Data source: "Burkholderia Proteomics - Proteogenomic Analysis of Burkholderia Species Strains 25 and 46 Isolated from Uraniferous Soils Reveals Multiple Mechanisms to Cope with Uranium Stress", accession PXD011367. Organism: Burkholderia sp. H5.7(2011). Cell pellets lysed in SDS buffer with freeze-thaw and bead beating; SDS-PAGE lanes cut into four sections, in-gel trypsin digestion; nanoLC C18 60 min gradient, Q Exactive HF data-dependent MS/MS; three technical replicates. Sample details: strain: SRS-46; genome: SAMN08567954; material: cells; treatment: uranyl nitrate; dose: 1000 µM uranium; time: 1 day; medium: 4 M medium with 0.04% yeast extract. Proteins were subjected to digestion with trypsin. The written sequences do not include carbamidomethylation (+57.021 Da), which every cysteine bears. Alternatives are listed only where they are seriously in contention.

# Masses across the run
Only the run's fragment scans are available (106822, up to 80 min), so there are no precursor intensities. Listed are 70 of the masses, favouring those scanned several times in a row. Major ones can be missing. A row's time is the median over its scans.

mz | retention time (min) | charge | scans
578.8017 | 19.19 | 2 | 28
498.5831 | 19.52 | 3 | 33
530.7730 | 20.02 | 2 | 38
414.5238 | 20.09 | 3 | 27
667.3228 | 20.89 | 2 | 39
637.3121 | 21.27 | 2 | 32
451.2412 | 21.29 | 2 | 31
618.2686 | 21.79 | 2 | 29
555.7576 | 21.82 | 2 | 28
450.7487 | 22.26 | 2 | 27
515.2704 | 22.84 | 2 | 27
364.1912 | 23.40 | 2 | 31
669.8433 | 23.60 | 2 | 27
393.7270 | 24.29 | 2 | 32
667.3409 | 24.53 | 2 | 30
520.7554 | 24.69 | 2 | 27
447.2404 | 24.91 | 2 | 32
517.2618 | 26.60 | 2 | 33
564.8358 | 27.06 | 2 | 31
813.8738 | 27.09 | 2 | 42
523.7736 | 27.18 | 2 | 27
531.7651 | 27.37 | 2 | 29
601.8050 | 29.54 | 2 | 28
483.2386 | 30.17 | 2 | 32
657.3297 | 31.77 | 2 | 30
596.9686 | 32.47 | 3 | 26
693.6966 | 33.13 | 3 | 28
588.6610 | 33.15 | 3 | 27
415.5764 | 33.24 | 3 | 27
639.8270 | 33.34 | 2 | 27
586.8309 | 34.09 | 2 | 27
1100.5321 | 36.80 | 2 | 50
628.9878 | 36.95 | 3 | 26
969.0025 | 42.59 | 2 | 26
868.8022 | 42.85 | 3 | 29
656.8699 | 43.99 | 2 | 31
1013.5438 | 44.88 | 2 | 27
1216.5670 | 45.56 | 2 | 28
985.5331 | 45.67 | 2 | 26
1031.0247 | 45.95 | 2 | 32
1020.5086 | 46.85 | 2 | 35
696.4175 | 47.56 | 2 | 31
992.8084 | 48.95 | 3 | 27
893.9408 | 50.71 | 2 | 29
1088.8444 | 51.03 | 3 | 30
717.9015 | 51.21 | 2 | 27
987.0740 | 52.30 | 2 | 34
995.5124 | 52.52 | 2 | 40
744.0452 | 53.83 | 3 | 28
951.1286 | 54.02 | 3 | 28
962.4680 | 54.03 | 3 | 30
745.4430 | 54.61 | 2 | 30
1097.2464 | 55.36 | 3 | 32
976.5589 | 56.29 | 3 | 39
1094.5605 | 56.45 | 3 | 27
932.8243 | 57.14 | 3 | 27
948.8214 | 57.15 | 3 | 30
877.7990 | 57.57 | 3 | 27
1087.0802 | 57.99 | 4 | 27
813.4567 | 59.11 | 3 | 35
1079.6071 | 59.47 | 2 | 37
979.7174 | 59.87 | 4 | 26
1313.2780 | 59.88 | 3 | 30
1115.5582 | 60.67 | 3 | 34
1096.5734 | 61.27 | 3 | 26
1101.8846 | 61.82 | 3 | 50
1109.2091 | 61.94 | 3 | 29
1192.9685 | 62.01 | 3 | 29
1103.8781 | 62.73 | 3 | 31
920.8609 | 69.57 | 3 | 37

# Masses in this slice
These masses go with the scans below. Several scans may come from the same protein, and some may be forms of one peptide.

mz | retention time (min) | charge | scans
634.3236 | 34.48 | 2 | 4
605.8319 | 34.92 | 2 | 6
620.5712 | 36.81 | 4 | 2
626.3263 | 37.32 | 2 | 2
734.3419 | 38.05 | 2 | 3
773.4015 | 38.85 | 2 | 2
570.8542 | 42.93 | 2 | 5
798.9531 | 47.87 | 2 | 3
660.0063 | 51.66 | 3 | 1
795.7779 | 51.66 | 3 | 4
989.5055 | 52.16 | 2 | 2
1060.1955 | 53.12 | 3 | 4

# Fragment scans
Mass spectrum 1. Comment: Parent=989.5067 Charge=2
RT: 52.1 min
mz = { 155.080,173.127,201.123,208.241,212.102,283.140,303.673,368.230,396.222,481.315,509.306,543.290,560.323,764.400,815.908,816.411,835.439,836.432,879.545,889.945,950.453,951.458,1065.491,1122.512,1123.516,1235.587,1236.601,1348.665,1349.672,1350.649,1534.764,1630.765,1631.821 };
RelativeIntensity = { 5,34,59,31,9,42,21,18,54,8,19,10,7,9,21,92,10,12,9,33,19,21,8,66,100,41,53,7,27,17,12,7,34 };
Assignment: TVFPGGALIGDDAGFLNASR
Confidence in the match: 0.99
Source protein: Electron transfer flavoprotein-ubiquinone oxidoreductase (CO711_19460, A0ABN5D020, Burkholderia cepacia)
Peak identities: 764.40 y7, 835.44 y8, 950.45 y9, 1065.49 y10, 1122.51 y11, 1235.59 y12, 1348.67 y13, 815.91 y17++, 201.12 b2, 543.29 y5-NH3, 173.13 a2, 212.10 internal PGG, 283.14 internal PGGA, 396.22 internal PGGAL, 509.31 internal PGGALI, 951.46 y9 M+1

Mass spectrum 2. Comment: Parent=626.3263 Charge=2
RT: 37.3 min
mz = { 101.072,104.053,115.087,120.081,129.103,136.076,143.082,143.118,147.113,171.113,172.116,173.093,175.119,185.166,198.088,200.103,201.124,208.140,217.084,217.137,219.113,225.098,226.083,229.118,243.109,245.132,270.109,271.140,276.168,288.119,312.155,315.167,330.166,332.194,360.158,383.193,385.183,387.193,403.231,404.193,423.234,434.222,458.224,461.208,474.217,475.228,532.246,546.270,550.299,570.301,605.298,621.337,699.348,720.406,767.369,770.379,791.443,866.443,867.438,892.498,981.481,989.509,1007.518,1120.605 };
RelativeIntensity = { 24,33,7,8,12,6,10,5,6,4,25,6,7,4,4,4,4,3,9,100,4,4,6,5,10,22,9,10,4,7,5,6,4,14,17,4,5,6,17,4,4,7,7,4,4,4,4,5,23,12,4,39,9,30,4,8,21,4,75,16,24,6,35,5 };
Assignment: MLDTAVAFANAK
Confidence in the match: 0.99
Source protein: Glyceraldehyde-3-phosphate dehydrogenase (gapA, A0A0J5WG59, Burkholderia cepacia)
Peak identities: 147.11 y1, 332.19 y3, 403.23 y4, 550.30 y5, 621.34 y6, 720.41 y7, 791.44 y8, 892.50 y9, 1007.52 y10, 1120.61 y11, 245.13 b2, 360.16 b3, 461.21 b4, 532.25 b5, 129.10 y1-H2O, 201.12 y2-NH3, 315.17 y3-NH3, 989.51 y10-H2O, 217.14 a2, 143.12 internal AV-CO, 171.11 internal AV, 173.09 internal TA, 217.08 internal DT, 219.11 internal AF, 229.12 internal LD, 270.11 internal DTA-H2O, 288.12 internal DTA, 312.16 internal LDT-H2O, 330.17 internal LDT, 404.19 internal AFAN, 104.05 M immonium, 120.08 F immonium

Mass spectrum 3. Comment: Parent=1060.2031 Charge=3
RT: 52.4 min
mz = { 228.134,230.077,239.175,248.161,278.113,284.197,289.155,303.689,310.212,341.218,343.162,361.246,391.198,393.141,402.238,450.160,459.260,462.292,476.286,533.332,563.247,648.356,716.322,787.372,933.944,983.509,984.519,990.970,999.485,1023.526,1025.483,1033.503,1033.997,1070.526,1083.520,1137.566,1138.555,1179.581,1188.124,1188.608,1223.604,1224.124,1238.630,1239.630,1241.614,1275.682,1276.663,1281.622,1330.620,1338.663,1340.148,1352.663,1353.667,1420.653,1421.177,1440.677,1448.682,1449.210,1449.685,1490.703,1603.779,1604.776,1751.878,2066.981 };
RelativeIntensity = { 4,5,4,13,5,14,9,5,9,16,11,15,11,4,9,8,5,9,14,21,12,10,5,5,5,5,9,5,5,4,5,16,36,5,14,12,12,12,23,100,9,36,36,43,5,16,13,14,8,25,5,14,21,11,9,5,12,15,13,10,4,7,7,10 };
Assignment: GILGYNDAPLVSIDFNHNPASSTFDATLTK
Confidence in the match: 0.90
Source protein: Glyceraldehyde-3-phosphate dehydrogenase (gapA, A0A0J5WG59, Burkholderia cepacia)
Peak identities: 248.16 y2, 361.25 y3, 462.29 y4, 533.33 y5, 648.36 y6, 983.51 y9, 1070.53 y10, 1238.63 y12, 1352.66 y13, 1603.78 y15, 1033.50 y19++, 1223.60 y23++, 284.20 b3, 341.22 b4, 1179.58 y22-NH3++, 716.32 b7-NH3, 787.37 b8-NH3, 310.21 internal PLV, 343.16 internal PASS, 393.14 internal YND, 450.16 internal GYND, 1034.00 y19++ M+1, 1239.63 y12 M+1, 1353.67 y13 M+1, 1604.78 y15 M+1

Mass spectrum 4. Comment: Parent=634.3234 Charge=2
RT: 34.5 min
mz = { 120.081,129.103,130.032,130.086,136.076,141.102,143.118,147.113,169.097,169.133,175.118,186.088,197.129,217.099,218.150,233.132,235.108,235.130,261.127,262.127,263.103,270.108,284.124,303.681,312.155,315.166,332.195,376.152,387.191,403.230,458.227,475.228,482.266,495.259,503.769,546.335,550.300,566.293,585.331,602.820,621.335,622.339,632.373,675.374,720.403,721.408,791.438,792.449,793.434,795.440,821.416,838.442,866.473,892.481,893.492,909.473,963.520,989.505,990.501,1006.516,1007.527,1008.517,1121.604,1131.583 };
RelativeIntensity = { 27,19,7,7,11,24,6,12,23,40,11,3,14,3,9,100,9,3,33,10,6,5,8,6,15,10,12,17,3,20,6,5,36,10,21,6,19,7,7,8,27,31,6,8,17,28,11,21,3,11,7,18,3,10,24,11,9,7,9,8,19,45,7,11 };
Relative to scan 2, this peptide measures about 15.99 Da heavier. The peaks in common include that scan's y3, y4, y5, y6, y7, y8, y9 and y10. Shifted by that mass: scan 2's b2 to 261.13, b3 to 376.15.
Assignment: M[Oxidation]LDTAVAFANAK
Confidence in the match: 0.99
Source protein: Glyceraldehyde-3-phosphate dehydrogenase (gapA, A0A0J5WG59, Burkholderia cepacia)
Peak identities: 147.11 y1, 218.15 y2, 332.20 y3, 403.23 y4, 550.30 y5, 621.34 y6, 720.40 y7, 791.44 y8, 892.48 y9, 1007.53 y10, 261.13 b2, 376.15 b3, 129.10 y1-H2O, 130.09 y1-NH3, 315.17 y3-NH3, 989.51 y10-H2O, 990.50 y10-NH3, 495.26 y10-H2O++, 197.13 b2-CH4SO, 312.16 b3-CH4SO, 233.13 a2, 387.19 internal DTAV, 120.08 F immonium

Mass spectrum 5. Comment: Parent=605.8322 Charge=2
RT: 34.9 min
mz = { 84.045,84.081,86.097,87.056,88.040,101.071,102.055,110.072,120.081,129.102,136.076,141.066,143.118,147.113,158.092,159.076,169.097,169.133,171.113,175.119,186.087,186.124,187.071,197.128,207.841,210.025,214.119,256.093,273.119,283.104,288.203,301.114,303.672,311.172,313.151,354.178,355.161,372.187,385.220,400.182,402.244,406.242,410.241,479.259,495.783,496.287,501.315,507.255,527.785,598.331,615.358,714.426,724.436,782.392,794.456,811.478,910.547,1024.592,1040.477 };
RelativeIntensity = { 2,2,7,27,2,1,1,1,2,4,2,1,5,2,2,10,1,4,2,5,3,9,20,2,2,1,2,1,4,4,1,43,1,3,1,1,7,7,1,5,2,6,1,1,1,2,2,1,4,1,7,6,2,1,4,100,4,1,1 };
Assignment: DANVPVNVNLR
Confidence in the match: 0.99
Source protein: Electron transfer flavoprotein-ubiquinone oxidoreductase (CO711_19460, A0ABN5D020, Burkholderia cepacia)
Peak identities: 175.12 y1, 288.20 y2, 402.24 y3, 501.32 y4, 615.36 y5, 714.43 y6, 811.48 y7, 406.24 y7++, 910.55 y8, 1024.59 y9, 187.07 b2, 301.11 b3, 400.18 b4, 158.09 y1-NH3, 385.22 y3-NH3, 598.33 y5-NH3, 794.46 y7-NH3, 283.10 b3-H2O, 88.04 a1, 159.08 a2, 273.12 a3, 372.19 a4, 169.13 internal VP-CO, 186.09 internal AN, 186.12 internal NV-CO, 197.13 internal VP, 214.12 internal NV, 311.17 internal NVP, 410.24 internal NVPV, 86.10 L/I immonium, 87.06 N immonium

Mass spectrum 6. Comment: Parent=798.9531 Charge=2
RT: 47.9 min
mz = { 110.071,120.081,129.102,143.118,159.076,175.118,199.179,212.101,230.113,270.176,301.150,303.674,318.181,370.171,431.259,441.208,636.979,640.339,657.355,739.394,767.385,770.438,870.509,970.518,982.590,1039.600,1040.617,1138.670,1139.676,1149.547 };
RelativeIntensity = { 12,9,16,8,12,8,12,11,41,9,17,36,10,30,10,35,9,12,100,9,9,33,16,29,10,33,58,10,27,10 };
Assignment: TGAASAVGLVLPELNGK
Confidence in the match: 0.99
Source protein: Glyceraldehyde-3-phosphate dehydrogenase (gapA, A0A0J5WG59, Burkholderia cepacia)
Peak identities: 431.26 y4, 657.36 y6, 770.44 y7, 982.59 y9, 1138.67 y11, 159.08 b2, 230.11 b3, 301.15 b4, 129.10 y1-H2O, 212.10 b3-H2O, 370.17 b5-H2O, 441.21 b6-H2O

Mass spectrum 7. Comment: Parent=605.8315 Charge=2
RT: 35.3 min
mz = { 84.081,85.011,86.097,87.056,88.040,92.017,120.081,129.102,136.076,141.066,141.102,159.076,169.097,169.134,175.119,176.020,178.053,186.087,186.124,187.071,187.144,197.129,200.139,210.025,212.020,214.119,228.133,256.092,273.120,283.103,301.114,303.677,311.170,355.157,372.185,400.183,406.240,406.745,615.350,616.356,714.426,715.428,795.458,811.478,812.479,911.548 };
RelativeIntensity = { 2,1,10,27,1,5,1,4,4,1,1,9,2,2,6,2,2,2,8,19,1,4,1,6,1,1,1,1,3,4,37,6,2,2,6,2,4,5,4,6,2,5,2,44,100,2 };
Same precursor as scan 5 and at about the same time. Recurring here: scan 5's b2, b3, b4, y1, y6, y7 and y7++.
Assignment: DANVPVNVNLR
Confidence in the match: 0.99
Source protein: Electron transfer flavoprotein-ubiquinone oxidoreductase (CO711_19460, A0ABN5D020, Burkholderia cepacia)
Peak identities: 175.12 y1, 714.43 y6, 811.48 y7, 406.24 y7++, 187.07 b2, 301.11 b3, 400.18 b4, 283.10 b3-H2O, 88.04 a1, 159.08 a2, 273.12 a3, 372.19 a4, 169.13 internal VP-CO, 186.09 internal AN, 186.12 internal NV-CO, 197.13 internal VP, 200.14 internal NL-CO, 214.12 internal NV, 228.13 internal NL, 311.17 internal NVP, 86.10 L/I immonium, 87.06 N immonium

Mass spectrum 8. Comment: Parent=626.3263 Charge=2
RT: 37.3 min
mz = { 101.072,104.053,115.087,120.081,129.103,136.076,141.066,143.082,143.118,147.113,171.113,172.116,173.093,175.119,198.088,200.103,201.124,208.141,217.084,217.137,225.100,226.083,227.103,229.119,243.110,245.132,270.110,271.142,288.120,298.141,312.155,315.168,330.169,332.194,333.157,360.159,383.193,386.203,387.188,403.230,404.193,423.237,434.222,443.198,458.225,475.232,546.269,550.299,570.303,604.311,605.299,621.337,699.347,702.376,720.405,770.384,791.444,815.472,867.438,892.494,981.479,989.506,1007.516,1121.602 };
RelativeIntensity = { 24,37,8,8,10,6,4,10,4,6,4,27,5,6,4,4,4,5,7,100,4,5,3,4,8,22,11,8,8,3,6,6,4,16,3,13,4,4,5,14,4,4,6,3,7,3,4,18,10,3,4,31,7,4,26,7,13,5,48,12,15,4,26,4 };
The same precursor as scan 2 and at about the same time. Shared peaks include that scan's y3, y4, y5, y6, y7, y8, y9 and y10.
Assignment: MLDTAVAFANAK
Confidence in the match: 0.99
Source protein: Glyceraldehyde-3-phosphate dehydrogenase (gapA, A0A0J5WG59, Burkholderia cepacia)
Peak identities: 147.11 y1, 332.19 y3, 403.23 y4, 550.30 y5, 621.34 y6, 720.41 y7, 791.44 y8, 892.49 y9, 1007.52 y10, 245.13 b2, 360.16 b3, 129.10 y1-H2O, 201.12 y2-NH3, 315.17 y3-NH3, 386.20 y4-NH3, 604.31 y6-NH3, 989.51 y10-H2O, 443.20 b4-H2O, 217.14 a2, 143.12 internal AV-CO, 171.11 internal AV, 173.09 internal TA, 217.08 internal DT, 229.12 internal LD, 270.11 internal DTA-H2O, 288.12 internal DTA, 312.16 internal LDT-H2O, 330.17 internal LDT, 333.16 internal FAN, 387.19 internal DTAV, 404.19 internal AFAN, 104.05 M immonium, 120.08 F immonium

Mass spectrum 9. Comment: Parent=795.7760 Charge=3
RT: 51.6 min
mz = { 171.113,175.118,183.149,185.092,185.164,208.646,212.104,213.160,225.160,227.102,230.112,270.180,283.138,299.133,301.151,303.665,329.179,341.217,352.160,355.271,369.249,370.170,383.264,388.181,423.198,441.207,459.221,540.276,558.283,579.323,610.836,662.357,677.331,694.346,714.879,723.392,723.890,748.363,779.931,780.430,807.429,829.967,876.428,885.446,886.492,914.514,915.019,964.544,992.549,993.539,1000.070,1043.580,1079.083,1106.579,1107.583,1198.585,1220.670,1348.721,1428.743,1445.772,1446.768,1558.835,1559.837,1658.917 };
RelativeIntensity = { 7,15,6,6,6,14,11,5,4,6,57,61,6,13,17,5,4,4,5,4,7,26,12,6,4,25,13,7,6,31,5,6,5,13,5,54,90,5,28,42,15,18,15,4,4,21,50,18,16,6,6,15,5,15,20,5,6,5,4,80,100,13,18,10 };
Against scan 6, this peptide measures about 788.41 Da heavier. Shared peaks include scan 6's b3 and b4. Moved by the same mass: scan 6's y6 to 1445.77 (y13 here), y7 to 1558.84 (y14 here).
Assignment: TGAASAVGLVLPELNGKLDGYAIR
Confidence in the match: 0.99
Source protein: Glyceraldehyde-3-phosphate dehydrogenase (gapA, A0A0J5WG59, Burkholderia cepacia)
Peak identities: 175.12 y1, 579.32 y5, 694.35 y6, 807.43 y7, 992.55 y9, 1106.58 y10, 1348.72 y12, 1445.77 y13, 723.39 y13++, 1558.84 y14, 779.93 y14++, 914.51 y17++, 230.11 b3, 301.15 b4, 388.18 b5, 459.22 b6, 558.28 b7, 677.33 y6-NH3, 1428.74 y13-NH3, 714.88 y13-NH3++, 212.10 b3-H2O, 283.14 b4-H2O, 370.17 b5-H2O, 441.21 b6-H2O, 540.28 b7-H2O, 171.11 internal AV, 185.16 internal LV-CO, 213.16 internal LV, 227.10 internal PE, 270.18 internal VGL, 329.18 internal ASAV, 341.22 internal AVGL, 369.25 internal VGLV, 383.26 internal GLVL, 723.89 y13++ M+1, 780.43 y14++ M+1, 1107.58 y10 M+1, 1446.77 y13 M+1, 1559.84 y14 M+1

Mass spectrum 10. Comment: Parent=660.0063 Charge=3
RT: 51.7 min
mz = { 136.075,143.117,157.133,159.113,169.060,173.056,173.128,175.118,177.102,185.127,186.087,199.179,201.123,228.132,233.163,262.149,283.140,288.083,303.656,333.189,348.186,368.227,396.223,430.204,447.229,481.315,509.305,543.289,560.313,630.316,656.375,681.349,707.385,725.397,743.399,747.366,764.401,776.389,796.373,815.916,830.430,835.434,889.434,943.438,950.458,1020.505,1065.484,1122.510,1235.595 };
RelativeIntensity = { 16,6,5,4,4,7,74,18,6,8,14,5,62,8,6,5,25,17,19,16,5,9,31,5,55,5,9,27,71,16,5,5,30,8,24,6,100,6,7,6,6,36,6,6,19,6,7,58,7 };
The same neutral mass as scan 1, at another charge and at about the same time. Recurring here: that scan's b2, y7, y8, y9, y10, y11, y12 and y17++.
Assignment: TVFPGGALIGDDAGFLNASR
Confidence in the match: 0.99
Source protein: Electron transfer flavoprotein-ubiquinone oxidoreductase (CO711_19460, A0ABN5D020, Burkholderia cepacia)
Peak identities: 175.12 y1, 262.15 y2, 333.19 y3, 447.23 y4, 560.31 y5, 707.39 y6, 764.40 y7, 835.43 y8, 950.46 y9, 1065.48 y10, 1122.51 y11, 1235.60 y12, 815.92 y17++, 889.43 y18++, 201.12 b2, 348.19 b3, 630.32 b7, 743.40 b8, 430.20 y4-NH3, 543.29 y5-NH3, 747.37 y7-NH3, 725.40 b8-H2O, 173.13 a2, 157.13 internal AL-CO, 173.06 internal GD, 185.13 internal AL, 186.09 internal NA, 228.13 internal LN, 283.14 internal PGGA, 288.08 internal GDD, 396.22 internal PGGAL, 509.31 internal PGGALI

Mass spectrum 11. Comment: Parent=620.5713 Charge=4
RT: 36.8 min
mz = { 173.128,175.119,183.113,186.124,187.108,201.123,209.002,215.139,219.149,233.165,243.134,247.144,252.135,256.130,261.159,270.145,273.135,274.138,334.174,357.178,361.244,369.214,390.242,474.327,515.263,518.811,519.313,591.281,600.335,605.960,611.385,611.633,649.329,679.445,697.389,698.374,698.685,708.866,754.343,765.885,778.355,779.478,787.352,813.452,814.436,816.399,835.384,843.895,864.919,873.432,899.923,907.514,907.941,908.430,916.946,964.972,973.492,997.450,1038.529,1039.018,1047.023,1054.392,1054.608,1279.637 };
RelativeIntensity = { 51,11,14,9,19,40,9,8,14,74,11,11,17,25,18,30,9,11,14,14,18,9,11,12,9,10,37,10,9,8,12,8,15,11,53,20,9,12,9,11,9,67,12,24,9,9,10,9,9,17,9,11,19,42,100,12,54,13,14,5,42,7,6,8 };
Assignment: LSSVFISNTNHEENQPAHLTLK
Confidence in the match: 0.99
Source protein: Electron transfer flavoprotein-ubiquinone oxidoreductase (CO711_19460, A0ABN5D020, Burkholderia cepacia)
Peak identities: 361.24 y3, 474.33 y4, 611.39 y5, 779.48 y7, 390.24 y7++, 708.87 y12++, 765.89 y13++, 873.43 y15++, 916.95 y16++, 611.63 y16+++, 973.49 y17++, 649.33 y17+++, 1047.02 y18++, 201.12 b2, 864.92 y15-NH3++, 907.94 y16-H2O++, 908.43 y16-NH3++, 964.97 y17-NH3++, 183.11 b2-H2O, 270.15 b3-H2O, 369.21 b4-H2O, 778.36 b14-NH3++, 173.13 a2, 187.11 internal SV, 215.14 internal LT, 219.15 internal VF-CO, 233.17 internal FI-CO, 247.14 internal VF, 256.13 internal SSV-H2O, 261.16 internal FI, 274.14 internal SSV, 334.17 internal SVF

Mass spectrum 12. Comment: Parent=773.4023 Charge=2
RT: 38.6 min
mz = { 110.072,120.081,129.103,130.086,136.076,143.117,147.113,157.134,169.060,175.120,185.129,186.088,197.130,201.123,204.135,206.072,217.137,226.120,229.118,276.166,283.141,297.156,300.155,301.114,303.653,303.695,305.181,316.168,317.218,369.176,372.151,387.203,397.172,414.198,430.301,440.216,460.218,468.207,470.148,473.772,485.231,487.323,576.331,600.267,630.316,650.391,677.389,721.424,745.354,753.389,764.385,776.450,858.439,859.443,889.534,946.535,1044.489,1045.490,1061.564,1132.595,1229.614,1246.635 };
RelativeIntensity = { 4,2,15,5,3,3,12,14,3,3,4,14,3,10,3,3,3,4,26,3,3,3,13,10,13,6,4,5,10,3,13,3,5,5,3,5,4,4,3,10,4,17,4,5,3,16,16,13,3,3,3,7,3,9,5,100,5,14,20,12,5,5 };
Assignment: LDANADPQAYGIGIK
Confidence in the match: 0.99
Source protein: Electron transfer flavoprotein-ubiquinone oxidoreductase (CO711_19460, A0ABN5D020, Burkholderia cepacia)
Peak identities: 147.11 y1, 317.22 y3, 430.30 y4, 487.32 y5, 650.39 y6, 721.42 y7, 946.54 y9, 473.77 y9++, 1061.56 y10, 1132.60 y11, 1246.64 y12, 229.12 b2, 300.16 b3, 414.20 b4, 485.23 b5, 600.27 b6, 129.10 y1-H2O, 130.09 y1-NH3, 1229.61 y12-NH3, 397.17 b4-NH3, 468.21 b5-NH3, 201.12 a2, 764.39 precursor-H2O++, 186.09 internal AN, 226.12 internal PQ, 297.16 internal PQA, 301.11 internal DAN, 372.15 internal DANA, 460.22 internal PQAY, 136.08 Y immonium
Looks chimeric with: ALDNNELVTGTITGK/2 at m/z 773.41, with 185.13 b2, 204.14 y2, 305.18 y3, 576.33 y6, 776.45 y8, 889.53 y9

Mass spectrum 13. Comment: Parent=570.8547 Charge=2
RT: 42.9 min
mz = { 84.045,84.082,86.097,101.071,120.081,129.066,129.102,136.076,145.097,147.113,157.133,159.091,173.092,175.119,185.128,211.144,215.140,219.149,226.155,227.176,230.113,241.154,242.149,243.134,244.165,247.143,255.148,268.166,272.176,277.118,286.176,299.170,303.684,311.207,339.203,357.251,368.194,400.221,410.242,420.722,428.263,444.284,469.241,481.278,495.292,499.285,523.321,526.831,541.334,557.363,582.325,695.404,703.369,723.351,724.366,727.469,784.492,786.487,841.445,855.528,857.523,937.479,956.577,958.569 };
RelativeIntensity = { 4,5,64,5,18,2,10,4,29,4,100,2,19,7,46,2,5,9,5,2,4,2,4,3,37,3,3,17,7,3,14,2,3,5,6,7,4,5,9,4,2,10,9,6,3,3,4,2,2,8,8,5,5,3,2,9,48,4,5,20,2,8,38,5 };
Assignment: AITAGGLLSLPK
Confidence in the match: 0.99
Source protein: Electron transfer flavoprotein-ubiquinone oxidoreductase (CO711_19460, A0ABN5D020, Burkholderia cepacia)
Peak identities: 147.11 y1, 244.17 y2, 357.25 y3, 444.28 y4, 557.36 y5, 727.47 y7, 784.49 y8, 855.53 y9, 428.26 y9++, 956.58 y10, 185.13 b2, 286.18 b3, 129.10 y1-H2O, 226.16 y2-H2O, 268.17 b3-H2O, 339.20 b4-H2O, 157.13 a2, 101.07 internal AG-CO, 129.07 internal AG, 145.10 internal TA-CO, 173.09 internal TA, 211.14 internal LP, 215.14 internal IT, 227.18 internal LL, 230.11 internal TAG, 299.17 internal AGGL, 84.08 K-NH3 immonium, 86.10 L/I immonium

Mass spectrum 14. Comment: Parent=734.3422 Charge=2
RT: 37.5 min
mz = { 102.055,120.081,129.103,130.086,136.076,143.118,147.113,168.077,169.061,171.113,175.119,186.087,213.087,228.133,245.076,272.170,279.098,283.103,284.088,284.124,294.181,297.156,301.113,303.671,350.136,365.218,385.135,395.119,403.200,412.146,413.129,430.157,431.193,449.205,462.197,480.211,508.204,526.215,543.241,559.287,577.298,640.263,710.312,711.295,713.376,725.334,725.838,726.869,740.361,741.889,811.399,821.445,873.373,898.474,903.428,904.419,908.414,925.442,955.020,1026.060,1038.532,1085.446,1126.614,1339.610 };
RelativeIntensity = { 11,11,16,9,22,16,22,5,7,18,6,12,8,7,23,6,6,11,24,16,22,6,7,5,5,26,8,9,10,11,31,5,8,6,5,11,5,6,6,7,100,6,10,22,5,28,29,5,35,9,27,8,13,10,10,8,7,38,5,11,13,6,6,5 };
Assignment: QGDELNAYPDAFK
Confidence in the match: 0.99
Source protein: a variant or close relative of Electron transfer flavoprotein-ubiquinone oxidoreductase (CO711_19460, A0ABN5D020, Burkholderia cepacia)
Peak identities: 147.11 y1, 294.18 y2, 365.22 y3, 577.30 y5, 740.36 y6, 811.40 y7, 925.44 y8, 1038.53 y9, 1339.61 y12, 186.09 b2, 301.11 b3, 430.16 b4, 543.24 b5, 129.10 y1-H2O, 130.09 y1-NH3, 559.29 y5-H2O, 908.41 y8-NH3, 168.08 b2-H2O, 169.06 b2-NH3, 283.10 b3-H2O, 284.09 b3-NH3, 412.15 b4-H2O, 413.13 b4-NH3, 526.22 b5-NH3, 640.26 b6-NH3, 710.31 b7-H2O, 711.30 b7-NH3, 873.37 b8-H2O, 1085.45 b10-H2O, 725.33 precursor-H2O++, 213.09 internal PD, 228.13 internal LN, 245.08 internal DE, 284.12 internal PDA, 431.19 internal PDAF, 102.06 E immonium, 120.08 F immonium, 136.08 Y immonium, 725.84 precursor-H2O++ M+1

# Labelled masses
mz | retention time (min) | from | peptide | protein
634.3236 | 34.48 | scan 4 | M[Oxidation]LDTAVAFANAK | gapA
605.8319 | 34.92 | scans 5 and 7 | DANVPVNVNLR | Electron transfer flavoprotein-ubiquinone oxidoreductase (A0ABN5D020)
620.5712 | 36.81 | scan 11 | LSSVFISNTNHEENQPAHLTLK | Electron transfer flavoprotein-ubiquinone oxidoreductase (A0ABN5D020)
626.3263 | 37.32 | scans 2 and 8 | MLDTAVAFANAK | gapA
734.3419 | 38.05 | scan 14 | QGDELNAYPDAFK | a variant or close relative of Electron transfer flavoprotein-ubiquinone oxidoreductase (A0ABN5D020)
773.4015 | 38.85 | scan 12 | LDANADPQAYGIGIK | Electron transfer flavoprotein-ubiquinone oxidoreductase (A0ABN5D020)
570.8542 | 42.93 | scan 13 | AITAGGLLSLPK | Electron transfer flavoprotein-ubiquinone oxidoreductase (A0ABN5D020)
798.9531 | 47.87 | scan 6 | TGAASAVGLVLPELNGK | gapA
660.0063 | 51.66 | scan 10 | TVFPGGALIGDDAGFLNASR | Electron transfer flavoprotein-ubiquinone oxidoreductase (A0ABN5D020)
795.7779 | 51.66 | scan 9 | TGAASAVGLVLPELNGKLDGYAIR | gapA
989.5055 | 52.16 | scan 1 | TVFPGGALIGDDAGFLNASR | Electron transfer flavoprotein-ubiquinone oxidoreductase (A0ABN5D020)
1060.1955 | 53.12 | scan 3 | GILGYNDAPLVSIDFNHNPASSTFDATLTK | gapA

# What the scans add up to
- Scans 1, 5, 7, 10, 11, 12, 13 and 14: 6 peptides of Electron transfer flavoprotein-ubiquinone oxidoreductase (CO711_19460, A0ABN5D020, Burkholderia cepacia) or of its close relatives.
- Scans 2, 3, 4, 6, 8 and 9: 4 peptides of Glyceraldehyde-3-phosphate dehydrogenase (gapA, A0A0J5WG59, Burkholderia cepacia). These scans cover residues 213-236, 274-303 and 325-336 of its 336 residues.